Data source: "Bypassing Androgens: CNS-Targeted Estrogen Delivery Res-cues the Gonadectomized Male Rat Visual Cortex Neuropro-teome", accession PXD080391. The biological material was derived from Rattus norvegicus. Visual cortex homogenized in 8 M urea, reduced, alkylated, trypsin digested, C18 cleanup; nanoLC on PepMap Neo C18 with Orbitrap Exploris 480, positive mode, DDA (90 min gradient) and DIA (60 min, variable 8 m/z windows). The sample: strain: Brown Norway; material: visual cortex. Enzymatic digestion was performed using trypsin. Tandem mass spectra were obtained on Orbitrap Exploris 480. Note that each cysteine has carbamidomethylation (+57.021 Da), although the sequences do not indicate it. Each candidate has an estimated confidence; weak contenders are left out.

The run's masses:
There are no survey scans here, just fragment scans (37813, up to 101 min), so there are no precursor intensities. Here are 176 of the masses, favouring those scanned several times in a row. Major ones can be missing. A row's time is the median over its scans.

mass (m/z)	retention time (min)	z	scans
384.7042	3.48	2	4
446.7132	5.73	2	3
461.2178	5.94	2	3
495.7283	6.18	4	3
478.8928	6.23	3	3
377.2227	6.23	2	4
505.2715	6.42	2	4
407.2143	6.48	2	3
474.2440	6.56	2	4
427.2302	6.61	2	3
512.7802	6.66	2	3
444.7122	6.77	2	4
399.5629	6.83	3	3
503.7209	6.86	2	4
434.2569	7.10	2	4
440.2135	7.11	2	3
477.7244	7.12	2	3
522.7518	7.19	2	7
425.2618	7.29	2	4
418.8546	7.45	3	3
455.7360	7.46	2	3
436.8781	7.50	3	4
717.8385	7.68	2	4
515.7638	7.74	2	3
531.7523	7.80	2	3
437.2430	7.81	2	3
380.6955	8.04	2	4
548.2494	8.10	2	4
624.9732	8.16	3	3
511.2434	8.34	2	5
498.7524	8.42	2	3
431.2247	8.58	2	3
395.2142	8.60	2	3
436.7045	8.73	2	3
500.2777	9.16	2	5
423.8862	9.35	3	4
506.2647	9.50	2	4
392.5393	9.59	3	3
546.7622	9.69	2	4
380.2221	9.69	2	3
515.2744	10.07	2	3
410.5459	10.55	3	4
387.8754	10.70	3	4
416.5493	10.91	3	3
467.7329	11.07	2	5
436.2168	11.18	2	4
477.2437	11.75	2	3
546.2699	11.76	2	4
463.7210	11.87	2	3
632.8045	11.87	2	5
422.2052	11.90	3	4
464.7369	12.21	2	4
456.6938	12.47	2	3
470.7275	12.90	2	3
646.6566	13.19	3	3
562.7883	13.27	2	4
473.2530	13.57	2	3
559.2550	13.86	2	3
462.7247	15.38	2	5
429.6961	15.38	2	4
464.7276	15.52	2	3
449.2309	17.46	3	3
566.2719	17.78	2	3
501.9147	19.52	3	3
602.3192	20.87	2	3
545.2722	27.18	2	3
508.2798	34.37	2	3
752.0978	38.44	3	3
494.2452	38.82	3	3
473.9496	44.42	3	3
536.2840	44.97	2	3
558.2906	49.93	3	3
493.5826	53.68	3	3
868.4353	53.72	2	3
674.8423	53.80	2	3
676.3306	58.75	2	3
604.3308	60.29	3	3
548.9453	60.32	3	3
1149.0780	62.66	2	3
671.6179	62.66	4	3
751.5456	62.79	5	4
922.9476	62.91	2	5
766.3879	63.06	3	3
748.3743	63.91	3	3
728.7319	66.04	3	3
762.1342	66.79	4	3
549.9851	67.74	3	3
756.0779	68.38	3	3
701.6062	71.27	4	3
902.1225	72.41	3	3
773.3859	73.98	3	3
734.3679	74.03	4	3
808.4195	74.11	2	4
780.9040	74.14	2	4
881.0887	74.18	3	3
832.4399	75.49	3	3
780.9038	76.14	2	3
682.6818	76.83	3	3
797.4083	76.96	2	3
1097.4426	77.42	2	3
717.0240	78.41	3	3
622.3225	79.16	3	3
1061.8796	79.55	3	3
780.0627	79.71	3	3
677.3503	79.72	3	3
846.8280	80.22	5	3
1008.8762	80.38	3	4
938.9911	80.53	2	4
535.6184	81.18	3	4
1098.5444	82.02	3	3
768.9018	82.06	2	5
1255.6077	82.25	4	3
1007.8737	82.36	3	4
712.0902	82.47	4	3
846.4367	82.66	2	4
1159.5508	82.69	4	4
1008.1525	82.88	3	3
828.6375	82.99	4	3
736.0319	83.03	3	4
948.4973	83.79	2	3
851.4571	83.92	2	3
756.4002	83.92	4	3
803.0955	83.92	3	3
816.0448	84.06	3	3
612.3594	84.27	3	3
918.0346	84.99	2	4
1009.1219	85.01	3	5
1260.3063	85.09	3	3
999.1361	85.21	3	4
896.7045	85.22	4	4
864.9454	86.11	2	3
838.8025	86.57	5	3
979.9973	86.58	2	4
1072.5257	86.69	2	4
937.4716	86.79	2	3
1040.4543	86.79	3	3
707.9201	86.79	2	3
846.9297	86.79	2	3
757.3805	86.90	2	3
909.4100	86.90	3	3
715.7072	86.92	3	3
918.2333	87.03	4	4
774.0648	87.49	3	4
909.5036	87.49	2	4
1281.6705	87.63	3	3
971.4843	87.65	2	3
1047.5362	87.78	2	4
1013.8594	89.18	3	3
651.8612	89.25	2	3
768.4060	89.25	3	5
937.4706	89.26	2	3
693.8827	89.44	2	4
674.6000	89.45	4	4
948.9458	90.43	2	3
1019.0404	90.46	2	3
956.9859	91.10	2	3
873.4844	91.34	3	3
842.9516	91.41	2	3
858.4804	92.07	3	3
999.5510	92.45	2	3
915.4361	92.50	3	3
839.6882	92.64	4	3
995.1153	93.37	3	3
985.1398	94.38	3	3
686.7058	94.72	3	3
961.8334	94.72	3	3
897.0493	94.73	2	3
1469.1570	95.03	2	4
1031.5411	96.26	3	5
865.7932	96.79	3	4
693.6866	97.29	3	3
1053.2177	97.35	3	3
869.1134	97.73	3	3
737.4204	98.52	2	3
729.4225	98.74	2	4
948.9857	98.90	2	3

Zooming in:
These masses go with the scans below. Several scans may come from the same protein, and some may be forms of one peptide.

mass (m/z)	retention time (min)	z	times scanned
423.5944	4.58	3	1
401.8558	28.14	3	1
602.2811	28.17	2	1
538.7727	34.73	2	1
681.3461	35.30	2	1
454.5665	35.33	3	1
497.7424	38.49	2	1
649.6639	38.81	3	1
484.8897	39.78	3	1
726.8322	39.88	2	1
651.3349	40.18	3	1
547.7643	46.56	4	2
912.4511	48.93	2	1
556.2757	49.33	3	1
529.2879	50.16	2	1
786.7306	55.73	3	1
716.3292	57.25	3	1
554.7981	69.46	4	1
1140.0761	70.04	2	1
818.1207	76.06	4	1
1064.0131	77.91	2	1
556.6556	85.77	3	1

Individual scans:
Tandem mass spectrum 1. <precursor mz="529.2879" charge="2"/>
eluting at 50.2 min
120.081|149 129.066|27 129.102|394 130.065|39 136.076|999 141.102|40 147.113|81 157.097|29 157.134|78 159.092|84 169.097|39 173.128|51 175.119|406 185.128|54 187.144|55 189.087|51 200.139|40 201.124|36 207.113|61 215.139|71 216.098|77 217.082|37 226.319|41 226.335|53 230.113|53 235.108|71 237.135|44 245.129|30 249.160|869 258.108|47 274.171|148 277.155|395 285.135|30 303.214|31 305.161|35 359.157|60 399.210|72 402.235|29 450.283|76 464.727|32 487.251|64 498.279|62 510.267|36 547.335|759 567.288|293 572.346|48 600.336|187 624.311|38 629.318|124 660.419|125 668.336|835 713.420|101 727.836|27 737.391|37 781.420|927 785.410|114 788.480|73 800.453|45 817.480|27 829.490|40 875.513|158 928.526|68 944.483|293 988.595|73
Interpretation: IYITGSTFR, probability 0.99
Protein: Aa1018 (Vtn, Q7TQ11)
Peak assignments: y1 at 175.119, y4 at 510.267, y5 at 567.288, y6 at 668.336, y7 at 781.420, y8 at 944.483, b2 at 277.155, y2-NH3 at 305.161, a2 at 249.160, IT-CO internal at 187.144, ST internal at 189.087, IT internal at 215.139, imm(F) at 120.081, imm(Y) at 136.076
Looks chimeric with: KTQEILSQLPFKR (3+, m/z 529.98): y2 at 303.214, y3 at 450.283, b4 at 487.251, y4 at 547.335, b5 at 600.336, y5 at 660.419, b6 at 713.420, y6 at 788.480, b7 at 800.453, y7 at 875.513, y8 at 988.595

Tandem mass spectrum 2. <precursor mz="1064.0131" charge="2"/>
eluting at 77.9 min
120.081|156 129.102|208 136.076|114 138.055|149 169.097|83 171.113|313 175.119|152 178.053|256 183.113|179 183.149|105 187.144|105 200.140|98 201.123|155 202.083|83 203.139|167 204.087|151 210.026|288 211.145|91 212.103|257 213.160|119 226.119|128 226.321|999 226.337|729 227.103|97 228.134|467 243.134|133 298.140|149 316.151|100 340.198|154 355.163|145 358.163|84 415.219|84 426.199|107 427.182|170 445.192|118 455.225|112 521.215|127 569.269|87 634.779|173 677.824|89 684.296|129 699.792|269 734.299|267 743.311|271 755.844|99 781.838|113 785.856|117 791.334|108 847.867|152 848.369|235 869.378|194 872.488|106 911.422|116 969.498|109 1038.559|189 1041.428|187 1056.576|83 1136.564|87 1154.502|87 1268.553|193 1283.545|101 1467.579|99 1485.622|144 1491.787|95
Interpretation: LNPNKDNDGGAGDLEDSLVAL, probability 0.90
Protein: Protein phosphatase 1B (Ppm1b, P35815)
Peak assignments: y2 at 203.139, b2 at 228.134, b8 at 911.422, b13 at 1268.553, b13++ at 634.779, b15++ at 755.844, b17-H2O++ at 847.867, a2 at 200.140, b17-H2O++ M+1 at 848.369

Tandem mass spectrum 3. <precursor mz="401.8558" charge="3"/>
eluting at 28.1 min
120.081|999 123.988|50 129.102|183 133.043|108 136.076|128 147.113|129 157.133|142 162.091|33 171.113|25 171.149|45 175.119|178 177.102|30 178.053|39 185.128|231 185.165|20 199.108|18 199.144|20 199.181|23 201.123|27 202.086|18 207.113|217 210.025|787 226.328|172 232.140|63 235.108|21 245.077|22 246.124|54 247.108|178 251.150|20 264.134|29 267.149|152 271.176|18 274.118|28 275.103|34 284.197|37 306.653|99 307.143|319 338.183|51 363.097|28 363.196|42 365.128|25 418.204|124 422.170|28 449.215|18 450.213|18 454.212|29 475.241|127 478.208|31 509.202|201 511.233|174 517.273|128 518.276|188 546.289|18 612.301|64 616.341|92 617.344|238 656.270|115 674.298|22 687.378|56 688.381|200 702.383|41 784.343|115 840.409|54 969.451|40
Interpretation: SFEDIHHYR, probability 0.99
Protein: GTPase KRas (Kras, P08644)
Peak assignments: y1 at 175.119, y2 at 338.183, y3 at 475.241, y4 at 612.301, y4++ at 306.653, y5++ at 363.196, y6 at 840.409, y7 at 969.451, b2 at 235.108, a2 at 207.113, imm(F) at 120.081, imm(Y) at 136.076

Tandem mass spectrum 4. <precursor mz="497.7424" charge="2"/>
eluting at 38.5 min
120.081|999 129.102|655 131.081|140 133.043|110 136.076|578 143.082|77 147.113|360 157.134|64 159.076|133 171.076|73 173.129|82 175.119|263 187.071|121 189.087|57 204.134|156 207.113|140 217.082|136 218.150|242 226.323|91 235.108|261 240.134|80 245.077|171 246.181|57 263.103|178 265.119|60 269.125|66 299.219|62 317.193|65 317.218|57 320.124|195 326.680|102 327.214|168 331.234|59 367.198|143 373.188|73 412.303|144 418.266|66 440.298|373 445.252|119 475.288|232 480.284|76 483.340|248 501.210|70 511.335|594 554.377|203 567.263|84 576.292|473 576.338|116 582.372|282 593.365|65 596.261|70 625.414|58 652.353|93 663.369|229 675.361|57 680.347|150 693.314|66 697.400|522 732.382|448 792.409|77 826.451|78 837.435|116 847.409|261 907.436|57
Interpretation: FDGVMQAAR, probability 0.99
Protein: Hydroxymethylglutaryl-CoA lyase, mitochondrial (Hmgcl, P97519)
Peak assignments: y1 at 175.119, y3 at 317.193, y4 at 445.252, y5 at 576.292, y6 at 675.361, y7 at 732.382, y8 at 847.409, b2 at 263.103, b3 at 320.124, a2 at 235.108, imm(F) at 120.081

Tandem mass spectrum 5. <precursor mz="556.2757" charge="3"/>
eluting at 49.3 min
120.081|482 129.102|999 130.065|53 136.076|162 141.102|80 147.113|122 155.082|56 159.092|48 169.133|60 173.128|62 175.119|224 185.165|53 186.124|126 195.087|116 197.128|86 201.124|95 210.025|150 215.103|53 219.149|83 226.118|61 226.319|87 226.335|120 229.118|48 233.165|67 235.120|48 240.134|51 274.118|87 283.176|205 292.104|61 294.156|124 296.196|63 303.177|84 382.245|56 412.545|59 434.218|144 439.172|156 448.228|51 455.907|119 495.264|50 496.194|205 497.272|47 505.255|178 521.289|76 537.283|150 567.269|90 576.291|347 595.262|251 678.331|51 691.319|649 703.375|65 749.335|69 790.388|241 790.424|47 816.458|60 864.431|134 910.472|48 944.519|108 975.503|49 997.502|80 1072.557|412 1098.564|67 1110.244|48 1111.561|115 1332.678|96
Interpretation: DWHGVPGKVDAAMAGR, probability 0.99
Protein: Aa1018 (Vtn, Q7TQ11)
Peak assignments: y1 at 175.119, y3 at 303.177, y4 at 434.218, y5 at 505.255, y6 at 576.291, y7 at 691.319, y8 at 790.388, y10 at 975.503, y11 at 1072.557, y14+++ at 455.907, b3 at 439.172, b4 at 496.194, b5 at 595.262, b7 at 749.335, a2 at 274.118, a5 at 567.269, PGK internal at 283.176, HGV internal at 294.156, VPGK internal at 382.245, PGKVD internal at 497.272, imm(W) at 159.092

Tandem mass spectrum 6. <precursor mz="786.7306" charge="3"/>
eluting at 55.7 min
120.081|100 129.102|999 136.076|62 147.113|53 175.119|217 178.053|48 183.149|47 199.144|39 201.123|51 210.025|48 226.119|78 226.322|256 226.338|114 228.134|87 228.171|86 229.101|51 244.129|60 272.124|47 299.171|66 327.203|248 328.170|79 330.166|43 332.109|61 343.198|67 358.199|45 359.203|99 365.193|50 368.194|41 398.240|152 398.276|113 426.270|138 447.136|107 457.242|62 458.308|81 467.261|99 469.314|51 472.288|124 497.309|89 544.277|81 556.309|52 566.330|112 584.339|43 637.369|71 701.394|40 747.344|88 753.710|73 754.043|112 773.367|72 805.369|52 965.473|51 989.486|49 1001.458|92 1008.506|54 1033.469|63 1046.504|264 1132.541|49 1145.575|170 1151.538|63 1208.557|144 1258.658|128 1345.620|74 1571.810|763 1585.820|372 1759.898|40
Interpretation: VKDSEDVPMVLVGNKCDLPSR, probability 0.99
Protein: GTPase KRas (Kras, P08644)
Peak assignments: y1 at 175.119, y3 at 359.203, y4 at 472.288, y6 at 747.344, y8 at 989.486, y9 at 1046.504, y10 at 1145.575, y11 at 1258.658, y14 at 1585.820, y18++ at 1008.506, y20+++ at 753.710, b2 at 228.171, b3 at 343.198, b7 at 773.367, b9 at 1001.458, y4-NH3++ at 228.134, VPM internal at 328.170, DSE internal at 332.109, DSED internal at 447.136, y20+++ M+1 at 754.043

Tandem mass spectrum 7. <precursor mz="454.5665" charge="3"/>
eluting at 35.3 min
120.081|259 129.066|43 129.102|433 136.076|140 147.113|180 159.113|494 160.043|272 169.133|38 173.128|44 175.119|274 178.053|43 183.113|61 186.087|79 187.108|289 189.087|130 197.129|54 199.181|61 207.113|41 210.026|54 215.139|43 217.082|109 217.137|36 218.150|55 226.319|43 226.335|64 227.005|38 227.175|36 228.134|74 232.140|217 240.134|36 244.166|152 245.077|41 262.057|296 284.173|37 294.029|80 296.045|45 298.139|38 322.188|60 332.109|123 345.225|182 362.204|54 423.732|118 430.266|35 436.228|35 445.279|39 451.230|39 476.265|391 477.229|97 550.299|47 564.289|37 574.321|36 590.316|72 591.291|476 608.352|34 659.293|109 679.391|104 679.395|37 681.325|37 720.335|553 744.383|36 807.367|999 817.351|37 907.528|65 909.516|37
Interpretation: ERVCNLIDSGAK, probability 0.90
Protein: Methylmalonate-semialdehyde/malonate-semialdehyde dehydrogenase [acylating], mitochondrial (Aldh6a1, Q02253)
Peak assignments: y1 at 147.113, y2 at 218.150, y4 at 362.204, y5 at 477.229, y6 at 590.316, b5 at 659.293, y1-H2O at 129.102

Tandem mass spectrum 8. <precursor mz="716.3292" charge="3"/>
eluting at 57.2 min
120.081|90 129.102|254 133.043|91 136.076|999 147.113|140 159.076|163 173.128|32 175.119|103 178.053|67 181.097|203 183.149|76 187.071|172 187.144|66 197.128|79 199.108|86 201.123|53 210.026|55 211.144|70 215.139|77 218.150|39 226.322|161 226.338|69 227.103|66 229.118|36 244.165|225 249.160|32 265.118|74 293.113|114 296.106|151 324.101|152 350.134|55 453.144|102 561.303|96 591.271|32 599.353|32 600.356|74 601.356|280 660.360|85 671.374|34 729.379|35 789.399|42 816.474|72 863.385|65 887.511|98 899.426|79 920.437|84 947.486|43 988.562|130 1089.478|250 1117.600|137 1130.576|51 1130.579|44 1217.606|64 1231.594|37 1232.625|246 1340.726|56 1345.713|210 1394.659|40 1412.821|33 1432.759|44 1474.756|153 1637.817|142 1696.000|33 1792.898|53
Interpretation: GEYCYELDETAVRPGYPK, probability 0.99
Protein: Aa1018 (Vtn, Q7TQ11)
Peak assignments: y1 at 147.113, y2 at 244.165, y5 at 561.303, y7 at 816.474, y8 at 887.511, y9 at 988.562, y10 at 1117.600, y11 at 1232.625, y12 at 1345.713, y13 at 1474.756, y14 at 1637.817, y15++ at 899.426, b2 at 187.071, b3 at 350.134, y1-H2O at 129.102, a2 at 159.076, LD-CO internal at 201.123, LD internal at 229.118, EY-CO internal at 265.118, EY internal at 293.113, YC-CO internal at 296.106, YC internal at 324.101, EYC internal at 453.144, imm(C(cam)) at 133.043, imm(Y) at 136.076
Looks chimeric with: ITSPLMEPSSIEK (2+, m/z 716.37): b2 at 215.139, y6 at 660.360, y7 at 789.399, y8 at 920.437, y10 at 1130.576, y11 at 1217.606

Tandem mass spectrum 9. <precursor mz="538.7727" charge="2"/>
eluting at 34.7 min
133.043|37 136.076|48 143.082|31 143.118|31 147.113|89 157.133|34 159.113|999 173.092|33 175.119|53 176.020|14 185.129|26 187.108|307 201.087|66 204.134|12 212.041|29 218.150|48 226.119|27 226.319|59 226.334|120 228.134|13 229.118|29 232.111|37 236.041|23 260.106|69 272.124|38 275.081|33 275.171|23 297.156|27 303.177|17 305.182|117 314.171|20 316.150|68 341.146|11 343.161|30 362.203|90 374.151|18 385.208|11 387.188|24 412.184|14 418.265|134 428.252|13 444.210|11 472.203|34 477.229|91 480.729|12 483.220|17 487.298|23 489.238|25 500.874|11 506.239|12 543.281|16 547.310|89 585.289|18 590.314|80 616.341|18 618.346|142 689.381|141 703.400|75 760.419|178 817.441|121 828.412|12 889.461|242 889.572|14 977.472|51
Relative to scan 7, the neutral mass is about 285.15 Da lighter. Recurring here: that scan's y1, y2, y4, y5 and y6. Moved by the same mass: that scan's b5 to 374.151 (b3 here).
Interpretation: VCNLIDSGAK, probability 0.99
Protein: Methylmalonate-semialdehyde/malonate-semialdehyde dehydrogenase [acylating], mitochondrial (Aldh6a1, Q02253)
Peak assignments: y1 at 147.113, y2 at 218.150, y3 at 275.171, y4 at 362.203, y5 at 477.229, y6 at 590.314, y7 at 703.400, y8 at 817.441, y9 at 977.472, y9++ at 489.238, b2 at 260.106, b3 at 374.151, y9-NH3++ at 480.729, a2 at 232.111, imm(C(cam)) at 133.043

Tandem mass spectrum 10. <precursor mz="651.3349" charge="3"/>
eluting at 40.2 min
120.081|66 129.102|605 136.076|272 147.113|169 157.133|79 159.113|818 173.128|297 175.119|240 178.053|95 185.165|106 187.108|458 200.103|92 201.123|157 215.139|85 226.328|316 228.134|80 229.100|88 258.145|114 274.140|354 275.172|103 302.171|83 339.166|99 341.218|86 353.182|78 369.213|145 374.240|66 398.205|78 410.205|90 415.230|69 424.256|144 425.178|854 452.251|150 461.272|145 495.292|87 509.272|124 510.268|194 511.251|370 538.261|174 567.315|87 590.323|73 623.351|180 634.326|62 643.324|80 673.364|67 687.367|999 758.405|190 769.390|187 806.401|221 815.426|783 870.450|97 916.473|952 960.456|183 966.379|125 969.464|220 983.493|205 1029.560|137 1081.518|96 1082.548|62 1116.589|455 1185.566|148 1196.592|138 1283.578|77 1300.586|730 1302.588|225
Interpretation: KTGQPMINLYTDRETGK, probability 0.99
Protein: RNA-binding protein FUS (Fus, F7FDP3)
Peak assignments: y1 at 147.113, y5 at 590.323, y6++ at 353.182, y7 at 806.401, y8 at 969.464, y9 at 1082.548, y10 at 1196.592, y13++ at 769.390, b4 at 415.230, b6 at 643.324, b8 at 870.450, y1-H2O at 129.102, y2-NH3 at 187.108, b4-NH3 at 398.205, imm(Y) at 136.076

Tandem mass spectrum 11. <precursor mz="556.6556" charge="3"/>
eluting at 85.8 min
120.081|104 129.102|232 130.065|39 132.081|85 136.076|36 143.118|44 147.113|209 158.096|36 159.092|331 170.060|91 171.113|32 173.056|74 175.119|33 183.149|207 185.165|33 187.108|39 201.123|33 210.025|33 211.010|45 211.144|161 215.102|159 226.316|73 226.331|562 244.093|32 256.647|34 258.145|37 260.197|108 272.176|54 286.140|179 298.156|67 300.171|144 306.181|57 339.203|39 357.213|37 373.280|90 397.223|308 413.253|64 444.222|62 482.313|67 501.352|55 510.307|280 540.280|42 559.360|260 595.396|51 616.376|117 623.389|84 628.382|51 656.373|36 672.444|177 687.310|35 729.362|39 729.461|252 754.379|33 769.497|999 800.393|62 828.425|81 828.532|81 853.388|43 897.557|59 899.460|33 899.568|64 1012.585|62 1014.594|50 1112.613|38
Interpretation: WKELVDGAPLWLLK, probability 0.99
Protein: F-box protein 2 (Fbxo2, A0A8I6A9Y7)
Peak assignments: y1 at 147.113, y2 at 260.197, y3 at 373.280, y4 at 559.360, y5 at 672.444, y6 at 769.497, y8 at 897.557, y9 at 1012.585, b2++ at 158.096, b3 at 444.222, b5 at 656.373, b7 at 828.425, b8 at 899.460, y1-H2O at 129.102, b2-NH3 at 298.156, b4-NH3 at 540.280, b6-NH3 at 754.379, a5 at 628.382, DGA internal at 244.093, GAPL internal at 339.203, PLW internal at 397.223, LWL internal at 413.253, PLWL internal at 510.307, PLWLL internal at 623.389, imm(W) at 159.092

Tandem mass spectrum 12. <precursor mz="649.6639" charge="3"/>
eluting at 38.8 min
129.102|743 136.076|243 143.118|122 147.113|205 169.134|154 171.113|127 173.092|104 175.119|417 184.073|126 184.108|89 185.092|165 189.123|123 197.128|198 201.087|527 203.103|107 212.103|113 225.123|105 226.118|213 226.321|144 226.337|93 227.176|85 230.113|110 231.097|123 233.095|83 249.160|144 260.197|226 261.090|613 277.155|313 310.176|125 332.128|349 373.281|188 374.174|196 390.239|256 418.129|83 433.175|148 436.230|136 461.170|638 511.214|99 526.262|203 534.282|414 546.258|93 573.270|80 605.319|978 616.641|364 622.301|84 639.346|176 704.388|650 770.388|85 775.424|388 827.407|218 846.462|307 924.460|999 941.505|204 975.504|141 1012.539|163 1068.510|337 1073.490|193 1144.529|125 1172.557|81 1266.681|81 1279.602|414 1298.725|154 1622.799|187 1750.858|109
Interpretation: VPQSTKAEMEAAVAACKR, probability 0.99
Protein: Methylmalonate-semialdehyde/malonate-semialdehyde dehydrogenase [acylating], mitochondrial (Aldh6a1, Q02253)
Peak assignments: y1 at 175.119, y4 at 534.282, y5 at 605.319, y6 at 704.388, y7 at 775.424, y8 at 846.462, y9 at 975.504, y15 at 1622.799, y16 at 1750.858, y17++ at 924.460, y17+++ at 616.641, b2 at 197.128, b11 at 1172.557, b12++ at 622.301, a2 at 169.134, AEM internal at 332.128, AEME internal at 461.170
Looks chimeric with: QTGSPGMIYSTR (2+, m/z 649.31): b2 at 230.113, y4 at 526.262, y5 at 639.346, y6 at 770.388, y7 at 827.407, y10 at 1068.510

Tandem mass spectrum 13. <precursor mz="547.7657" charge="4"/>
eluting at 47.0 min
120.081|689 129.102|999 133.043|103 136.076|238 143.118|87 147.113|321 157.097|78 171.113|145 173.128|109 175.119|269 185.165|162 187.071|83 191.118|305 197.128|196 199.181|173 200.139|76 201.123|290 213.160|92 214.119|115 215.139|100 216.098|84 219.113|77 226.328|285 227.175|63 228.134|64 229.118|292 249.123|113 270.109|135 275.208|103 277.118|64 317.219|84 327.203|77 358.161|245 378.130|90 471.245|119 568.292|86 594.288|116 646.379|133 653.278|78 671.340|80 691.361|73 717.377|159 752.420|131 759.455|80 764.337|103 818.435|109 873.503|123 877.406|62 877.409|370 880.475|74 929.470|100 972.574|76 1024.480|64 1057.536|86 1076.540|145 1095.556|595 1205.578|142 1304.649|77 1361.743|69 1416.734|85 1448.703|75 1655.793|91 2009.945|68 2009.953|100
Interpretation: VEELPGDSGVEFTHDDSVKK, probability 0.99
Protein: F-box protein 2 (Fbxo2, A0A8I6A9Y7)
Peak assignments: y1 at 147.113, y2 at 275.208, y6 at 691.361, y8 at 929.470, y9 at 1076.540, y10 at 1205.578, y11 at 1304.649, y13 at 1448.703, b2 at 229.118, b3 at 358.161, b4 at 471.245, y1-H2O at 129.102, y10-H2O++ at 594.288, a2 at 201.123, PGD internal at 270.109, imm(F) at 120.081
Looks chimeric with: AFCDDAVGLK (2+, m/z 548.26): b2 at 219.113, y3 at 317.219, y7 at 717.377, y8 at 877.409, y9 at 1024.480

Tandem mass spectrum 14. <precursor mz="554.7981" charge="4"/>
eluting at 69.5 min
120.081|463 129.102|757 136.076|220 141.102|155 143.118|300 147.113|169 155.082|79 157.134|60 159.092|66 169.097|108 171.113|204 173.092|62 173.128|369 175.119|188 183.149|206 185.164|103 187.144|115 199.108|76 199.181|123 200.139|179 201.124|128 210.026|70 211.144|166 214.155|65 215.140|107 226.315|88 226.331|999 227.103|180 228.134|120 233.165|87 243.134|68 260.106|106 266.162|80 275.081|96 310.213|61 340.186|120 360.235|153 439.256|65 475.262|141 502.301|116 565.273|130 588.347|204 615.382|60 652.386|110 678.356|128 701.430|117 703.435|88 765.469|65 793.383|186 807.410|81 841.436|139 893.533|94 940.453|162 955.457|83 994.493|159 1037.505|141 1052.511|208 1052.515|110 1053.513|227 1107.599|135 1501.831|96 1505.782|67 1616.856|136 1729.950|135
Relative to scan 9, this peptide measures about 1139.63 Da heavier. Recurring here: scan 9's b2 and y1. Shifted by that mass: scan 9's y4 to 1501.831 (y15 here), y5 to 1616.856 (y16 here), y6 to 1729.950 (y17 here).
Interpretation: VCNLIDSGAKEGASILLDGRK, probability 0.90
Protein: Methylmalonate-semialdehyde/malonate-semialdehyde dehydrogenase [acylating], mitochondrial (Aldh6a1, Q02253)
Peak assignments: y1 at 147.113, y3 at 360.235, y4 at 475.262, y4+++ at 159.092, y5 at 588.347, y6 at 701.430, y15 at 1501.831, y16 at 1616.856, y17 at 1729.950, b2 at 260.106, y1-H2O at 129.102
Looks chimeric with: APFDLFENR (2+, m/z 554.77): b2 at 169.097, y1 at 175.119, y4 at 565.273, y5 at 678.356, y6 at 793.383, y7 at 940.453, y8 at 1037.505

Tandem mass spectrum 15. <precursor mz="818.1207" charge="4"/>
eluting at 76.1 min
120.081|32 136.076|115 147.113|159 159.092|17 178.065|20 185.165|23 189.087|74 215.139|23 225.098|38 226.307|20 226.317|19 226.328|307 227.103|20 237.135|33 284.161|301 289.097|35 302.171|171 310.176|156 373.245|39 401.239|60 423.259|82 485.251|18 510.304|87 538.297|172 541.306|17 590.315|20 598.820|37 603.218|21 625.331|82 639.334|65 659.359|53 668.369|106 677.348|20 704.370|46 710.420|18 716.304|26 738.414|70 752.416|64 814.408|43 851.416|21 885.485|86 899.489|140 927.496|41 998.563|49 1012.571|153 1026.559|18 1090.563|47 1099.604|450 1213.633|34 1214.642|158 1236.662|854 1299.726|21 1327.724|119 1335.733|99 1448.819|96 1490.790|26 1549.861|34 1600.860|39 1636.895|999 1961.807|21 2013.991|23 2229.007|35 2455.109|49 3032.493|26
Interpretation: CQQEGLVPEGSADDERDHWQQFYFLSK, probability 0.60
Protein: F-box protein 2 (Fbxo2, A0A8I6A9Y7), if the peptide is right
Peak assignments: y1 at 147.113, y18 at 2229.007, y20 at 2455.109, b2 at 289.097, b5 at 603.218, b6 at 716.304, imm(F) at 120.081, imm(Y) at 136.076, imm(W) at 159.092
Looks chimeric with: STLVHSLFLTDLYK (2+, m/z 818.95): b2 at 189.087, b3 at 302.171, y2 at 310.176, b4 at 401.239, y3 at 423.259, b5 at 538.297, b6 at 625.331, y5 at 639.334, b7 at 738.414, y6 at 752.416, b8 at 885.485, y7 at 899.489, b9 at 998.563, y8 at 1012.571, y9 at 1099.604, b11 at 1214.642, y10 at 1236.662, b12 at 1327.724, y11 at 1335.733, y12 at 1448.819, b13 at 1490.790, y13 at 1549.861

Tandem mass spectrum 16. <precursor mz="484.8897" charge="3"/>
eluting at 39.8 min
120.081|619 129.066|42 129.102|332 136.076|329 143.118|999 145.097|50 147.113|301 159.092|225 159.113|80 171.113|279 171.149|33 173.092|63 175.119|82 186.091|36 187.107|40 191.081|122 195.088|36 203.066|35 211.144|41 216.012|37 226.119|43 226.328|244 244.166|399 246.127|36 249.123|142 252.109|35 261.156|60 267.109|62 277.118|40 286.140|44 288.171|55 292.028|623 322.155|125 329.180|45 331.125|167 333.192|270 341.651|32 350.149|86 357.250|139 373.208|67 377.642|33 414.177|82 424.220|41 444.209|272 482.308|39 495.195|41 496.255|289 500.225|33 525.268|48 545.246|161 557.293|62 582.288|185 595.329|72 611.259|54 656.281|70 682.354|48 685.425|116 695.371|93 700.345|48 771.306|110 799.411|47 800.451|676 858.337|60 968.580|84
Interpretation: FEHGGQDSVYWK, probability 0.99
Protein: F-box protein 2 (Fbxo2, A0A8I6A9Y7)
Peak assignments: y1 at 147.113, y2 at 333.192, y3 at 496.255, y4 at 595.329, y5 at 682.354, b2 at 277.118, b3 at 414.177, b6 at 656.281, b7 at 771.306, b8 at 858.337, y1-H2O at 129.102, b7-NH3++ at 377.642, a2 at 249.123, HGG internal at 252.109, QDS internal at 331.125, imm(F) at 120.081, imm(Y) at 136.076, imm(W) at 159.092

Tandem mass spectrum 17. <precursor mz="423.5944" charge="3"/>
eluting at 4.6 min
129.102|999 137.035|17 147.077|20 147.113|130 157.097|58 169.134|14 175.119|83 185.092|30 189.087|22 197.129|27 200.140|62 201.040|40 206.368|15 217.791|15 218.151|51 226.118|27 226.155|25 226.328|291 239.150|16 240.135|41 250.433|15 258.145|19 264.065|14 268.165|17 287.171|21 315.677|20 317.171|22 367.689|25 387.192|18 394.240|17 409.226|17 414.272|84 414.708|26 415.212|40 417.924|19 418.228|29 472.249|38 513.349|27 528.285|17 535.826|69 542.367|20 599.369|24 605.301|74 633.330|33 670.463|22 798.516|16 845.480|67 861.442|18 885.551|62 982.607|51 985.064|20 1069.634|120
Interpretation: AKSPSQKKPVAK, probability 0.99
Protein: Core histone macro-H2A.1 (Macroh2a1, Q02874)
Peak assignments: y1 at 147.113, y2 at 218.151, y4 at 414.272, y5 at 542.367, y6 at 670.463, y7 at 798.516, y8 at 885.551, y9 at 982.607, y10 at 1069.634, y11++ at 599.369, b2 at 200.140, b3 at 287.171, y1-H2O at 129.102, parent-NH3+++ at 417.924, PVA internal at 268.165

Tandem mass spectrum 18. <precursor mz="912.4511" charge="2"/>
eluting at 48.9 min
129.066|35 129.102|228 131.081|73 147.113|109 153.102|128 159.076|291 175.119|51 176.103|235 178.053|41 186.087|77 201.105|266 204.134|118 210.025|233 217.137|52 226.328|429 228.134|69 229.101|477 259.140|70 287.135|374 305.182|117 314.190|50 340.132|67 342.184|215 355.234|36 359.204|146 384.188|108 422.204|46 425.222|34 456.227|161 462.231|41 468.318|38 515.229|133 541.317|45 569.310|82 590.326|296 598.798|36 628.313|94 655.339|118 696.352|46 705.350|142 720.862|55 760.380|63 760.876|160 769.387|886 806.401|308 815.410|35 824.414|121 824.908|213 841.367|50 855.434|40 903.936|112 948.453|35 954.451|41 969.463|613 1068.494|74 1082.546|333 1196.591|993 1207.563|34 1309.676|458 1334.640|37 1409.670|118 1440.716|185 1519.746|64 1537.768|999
Relative to scan 10, this peptide measures about 128.10 Da lighter. The peaks in common include scan 10's y1, y5, y7, y8, y9, y10 and y13++. Shifted by that mass: scan 10's b4 to 287.135 (b3 here), b6 to 515.229 (b5 here).
Interpretation: TGQPMINLYTDRETGK, probability 0.99
Protein: RNA-binding protein FUS (Fus, F7FDP3)
Peak assignments: y1 at 147.113, y2 at 204.134, y3 at 305.182, y5 at 590.326, y6 at 705.350, y7 at 806.401, y8 at 969.463, y9 at 1082.546, y10 at 1196.591, y10++ at 598.798, y11 at 1309.676, y11++ at 655.339, y12 at 1440.716, y12++ at 720.862, y13 at 1537.768, y13++ at 769.387, b2 at 159.076, b3 at 287.135, b4 at 384.188, b5 at 515.229, b6 at 628.313, b8 at 855.434, y1-H2O at 129.102, y13-H2O++ at 760.380, y13-NH3++ at 760.876, y14-H2O++ at 824.414, y14-NH3++ at 824.908, a2 at 131.081, a3 at 259.140, parent-NH3++ at 903.936, GQ internal at 186.087, PM-CO internal at 201.105, IN internal at 228.134, PM internal at 229.101, PMI internal at 342.184, PMIN internal at 456.227, PMINL internal at 569.310

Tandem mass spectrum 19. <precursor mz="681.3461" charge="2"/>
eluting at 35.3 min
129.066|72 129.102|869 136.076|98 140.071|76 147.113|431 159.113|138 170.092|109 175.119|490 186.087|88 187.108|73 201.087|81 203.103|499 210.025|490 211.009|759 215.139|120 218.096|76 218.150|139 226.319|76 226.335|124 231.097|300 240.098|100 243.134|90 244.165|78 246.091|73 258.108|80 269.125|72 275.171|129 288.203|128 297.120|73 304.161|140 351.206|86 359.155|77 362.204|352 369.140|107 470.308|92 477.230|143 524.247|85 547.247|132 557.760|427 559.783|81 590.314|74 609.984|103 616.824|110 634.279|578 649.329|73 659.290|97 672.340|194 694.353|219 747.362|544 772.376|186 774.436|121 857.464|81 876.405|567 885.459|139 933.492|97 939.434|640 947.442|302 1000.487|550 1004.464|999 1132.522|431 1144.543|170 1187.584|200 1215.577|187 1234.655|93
The same neutral mass as scan 7, in a different charge state and at about the same time. Recurring here: scan 7's b5, y1, y2, y4, y5 and y6.
Interpretation: ERVCNLIDSGAK, probability 0.99
Protein: Methylmalonate-semialdehyde/malonate-semialdehyde dehydrogenase [acylating], mitochondrial (Aldh6a1, Q02253)
Peak assignments: y1 at 147.113, y2 at 218.150, y3 at 275.171, y4 at 362.204, y5 at 477.230, y6 at 590.314, y11++ at 616.824, b5 at 659.290, b6 at 772.376, b7 at 885.459, b8 at 1000.487, b10 at 1144.543, b11 at 1215.577, y1-H2O at 129.102, b2-NH3 at 269.125, a7 at 857.464, a11 at 1187.584, parent-H2O++ at 672.340

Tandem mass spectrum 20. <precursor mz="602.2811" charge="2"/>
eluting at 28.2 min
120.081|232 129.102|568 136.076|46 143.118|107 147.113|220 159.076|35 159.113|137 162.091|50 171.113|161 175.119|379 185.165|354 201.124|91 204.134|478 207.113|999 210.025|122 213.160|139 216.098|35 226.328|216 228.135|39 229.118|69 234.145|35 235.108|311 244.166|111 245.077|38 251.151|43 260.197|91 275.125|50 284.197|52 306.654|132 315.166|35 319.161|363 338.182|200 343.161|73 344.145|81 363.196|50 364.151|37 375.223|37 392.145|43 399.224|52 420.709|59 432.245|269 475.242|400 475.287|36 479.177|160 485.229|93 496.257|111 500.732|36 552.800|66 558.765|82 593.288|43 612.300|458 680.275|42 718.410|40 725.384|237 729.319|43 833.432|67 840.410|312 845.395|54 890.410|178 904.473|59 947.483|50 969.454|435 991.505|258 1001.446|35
Same neutral mass as scan 3, in a different charge state and at about the same time. Shared peaks include that scan's y1, y2, y3, y4, y4++, y5++, y6 and y7.
Interpretation: SFEDIHHYR, probability 0.99
Protein: GTPase KRas (Kras, P08644)
Peak assignments: y1 at 175.119, y2 at 338.182, y3 at 475.242, y4 at 612.300, y4++ at 306.654, y5 at 725.384, y5++ at 363.196, y6 at 840.410, y6++ at 420.709, y7 at 969.454, y7++ at 485.229, y8++ at 558.765, b2 at 235.108, b3 at 364.151, b4 at 479.177, b6 at 729.319, a2 at 207.113, DI-CO internal at 201.124, DI internal at 229.118, ED internal at 245.077, IH internal at 251.151, HH internal at 275.125, FED internal at 392.145, imm(F) at 120.081, imm(Y) at 136.076

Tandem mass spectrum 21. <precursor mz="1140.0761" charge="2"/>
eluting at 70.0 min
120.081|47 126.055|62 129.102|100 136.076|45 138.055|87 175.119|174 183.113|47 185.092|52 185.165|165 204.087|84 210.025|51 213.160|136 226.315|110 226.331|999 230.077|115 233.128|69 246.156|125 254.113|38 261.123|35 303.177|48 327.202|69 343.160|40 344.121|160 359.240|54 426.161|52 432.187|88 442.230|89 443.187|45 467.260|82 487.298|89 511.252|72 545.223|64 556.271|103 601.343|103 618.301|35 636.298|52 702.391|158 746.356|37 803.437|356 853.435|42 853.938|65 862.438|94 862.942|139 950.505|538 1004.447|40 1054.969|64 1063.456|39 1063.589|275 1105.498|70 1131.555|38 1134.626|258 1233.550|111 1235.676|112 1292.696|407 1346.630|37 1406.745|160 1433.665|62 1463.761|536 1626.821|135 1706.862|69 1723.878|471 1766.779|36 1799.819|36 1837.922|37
Interpretation: IVNDNPYGNGTAIFTTNGAIAR, probability 0.99
Protein: Methylmalonate-semialdehyde/malonate-semialdehyde dehydrogenase [acylating], mitochondrial (Aldh6a1, Q02253)
Peak assignments: y1 at 175.119, y2 at 246.156, y3 at 359.240, y5 at 487.298, y6 at 601.343, y7 at 702.391, y8 at 803.437, y9 at 950.505, y10 at 1063.589, y11 at 1134.626, y12 at 1235.676, y13 at 1292.696, y14 at 1406.745, y15 at 1463.761, y16 at 1626.821, y17 at 1723.878, y17++ at 862.438, y18 at 1837.922, b2 at 213.160, b3 at 327.202, b4 at 442.230, b5 at 556.271, y17-NH3 at 1706.862, y17-H2O++ at 853.435, b6-NH3 at 636.298, a2 at 185.165, parent-NH3++ at 1131.555, ND internal at 230.077, PY-CO internal at 233.128, PY internal at 261.123, NDN internal at 344.121, NPYG internal at 432.187, VNDN internal at 443.187, imm(F) at 120.081, imm(Y) at 136.076, y17-H2O++ M+1 at 853.938, y17++ M+1 at 862.942

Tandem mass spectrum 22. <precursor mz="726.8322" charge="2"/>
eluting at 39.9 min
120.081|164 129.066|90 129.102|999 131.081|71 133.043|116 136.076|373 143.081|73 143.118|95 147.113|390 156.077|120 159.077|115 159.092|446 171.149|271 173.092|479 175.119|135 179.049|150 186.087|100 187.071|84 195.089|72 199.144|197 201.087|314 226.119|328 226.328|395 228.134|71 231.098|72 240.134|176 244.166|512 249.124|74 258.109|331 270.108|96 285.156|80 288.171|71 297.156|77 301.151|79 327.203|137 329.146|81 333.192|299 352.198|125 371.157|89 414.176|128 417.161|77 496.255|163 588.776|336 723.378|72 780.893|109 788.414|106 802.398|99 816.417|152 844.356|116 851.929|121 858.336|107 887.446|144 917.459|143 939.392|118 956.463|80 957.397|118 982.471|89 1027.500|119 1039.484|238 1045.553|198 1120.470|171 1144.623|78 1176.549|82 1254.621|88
The same neutral mass as scan 16, in a different charge state and at about the same time. Recurring here: that scan's b3, b8, y1, y2 and y3.
Interpretation: FEHGGQDSVYWK, probability 0.99
Protein: F-box protein 2 (Fbxo2, A0A8I6A9Y7)
Peak assignments: y1 at 147.113, y2 at 333.192, y3 at 496.255, y8 at 982.471, y9 at 1039.484, y10 at 1176.549, y10++ at 588.776, b3 at 414.176, b8 at 858.336, b9 at 957.397, b10 at 1120.470, y1-H2O at 129.102, b9-H2O at 939.392, a2 at 249.124, imm(F) at 120.081, imm(Y) at 136.076, imm(W) at 159.092
Looks chimeric with: AEGAGTEEEGTQKESEPQAAADATEVKESAEEKPK (5+, m/z 727.14): b2 at 201.087, y2 at 244.166, b3 at 258.109, b4 at 329.146, y7 at 788.414, y8 at 917.459, y9 at 1045.553, y10 at 1144.623

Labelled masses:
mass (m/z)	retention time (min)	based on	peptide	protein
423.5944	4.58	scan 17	AKSPSQKKPVAK	Macroh2a1
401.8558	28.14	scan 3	SFEDIHHYR	Kras
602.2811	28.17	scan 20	SFEDIHHYR	Kras
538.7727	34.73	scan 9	VCNLIDSGAK	Aldh6a1
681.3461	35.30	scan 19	ERVCNLIDSGAK	Aldh6a1
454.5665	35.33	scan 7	ERVCNLIDSGAK	Aldh6a1
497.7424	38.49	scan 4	FDGVMQAAR	Hmgcl
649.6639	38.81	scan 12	VPQSTKAEMEAAVAACKR	Aldh6a1
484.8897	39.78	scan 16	FEHGGQDSVYWK	Fbxo2
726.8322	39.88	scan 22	FEHGGQDSVYWK	Fbxo2
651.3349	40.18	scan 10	KTGQPMINLYTDRETGK	Fus
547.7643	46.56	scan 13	VEELPGDSGVEFTHDDSVKK	Fbxo2
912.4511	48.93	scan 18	TGQPMINLYTDRETGK	Fus
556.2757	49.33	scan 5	DWHGVPGKVDAAMAGR	Vtn
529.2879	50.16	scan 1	IYITGSTFR	Vtn
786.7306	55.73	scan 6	VKDSEDVPMVLVGNKCDLPSR	Kras
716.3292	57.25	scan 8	GEYCYELDETAVRPGYPK	Vtn
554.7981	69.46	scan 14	VCNLIDSGAKEGASILLDGRK	Aldh6a1
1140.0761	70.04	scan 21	IVNDNPYGNGTAIFTTNGAIAR	Aldh6a1
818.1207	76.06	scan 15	CQQEGLVPEGSADDERDHWQQFYFLSK (uncertain)	Fbxo2, if the peptide is right
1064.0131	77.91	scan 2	LNPNKDNDGGAGDLEDSLVAL	Ppm1b
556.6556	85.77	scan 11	WKELVDGAPLWLLK	Fbxo2

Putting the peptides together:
- Scans 1, 5 and 8: 3 peptides of Aa1018 (Vtn, Q7TQ11). These scans cover residues 184-201 and 348-372 of its 490 residues.
- Scans 3, 6 and 20: 2 peptides of GTPase KRas (Kras, P08644). These scans cover residues 89-97 and 103-123 of its 189 residues.
- Scans 7, 9, 12, 14, 19 and 21: 5 peptides of Methylmalonate-semialdehyde/malonate-semialdehyde dehydrogenase [acylating], mitochondrial (Aldh6a1, Q02253). These scans cover residues 71-88, 365-387 and 437-458 of its 535 residues.
- Scans 10 and 18: 2 peptides of RNA-binding protein FUS (Fus, F7FDP3). These scans cover residues 309-325 of its 518 residues.
- Scans 11, 13, 16 and 22: 3 peptides of F-box protein 2 (Fbxo2, A0A8I6A9Y7). These scans cover residues 178-191, 248-267 and 366-377 of its 393 residues. Scan 15 may belong here too.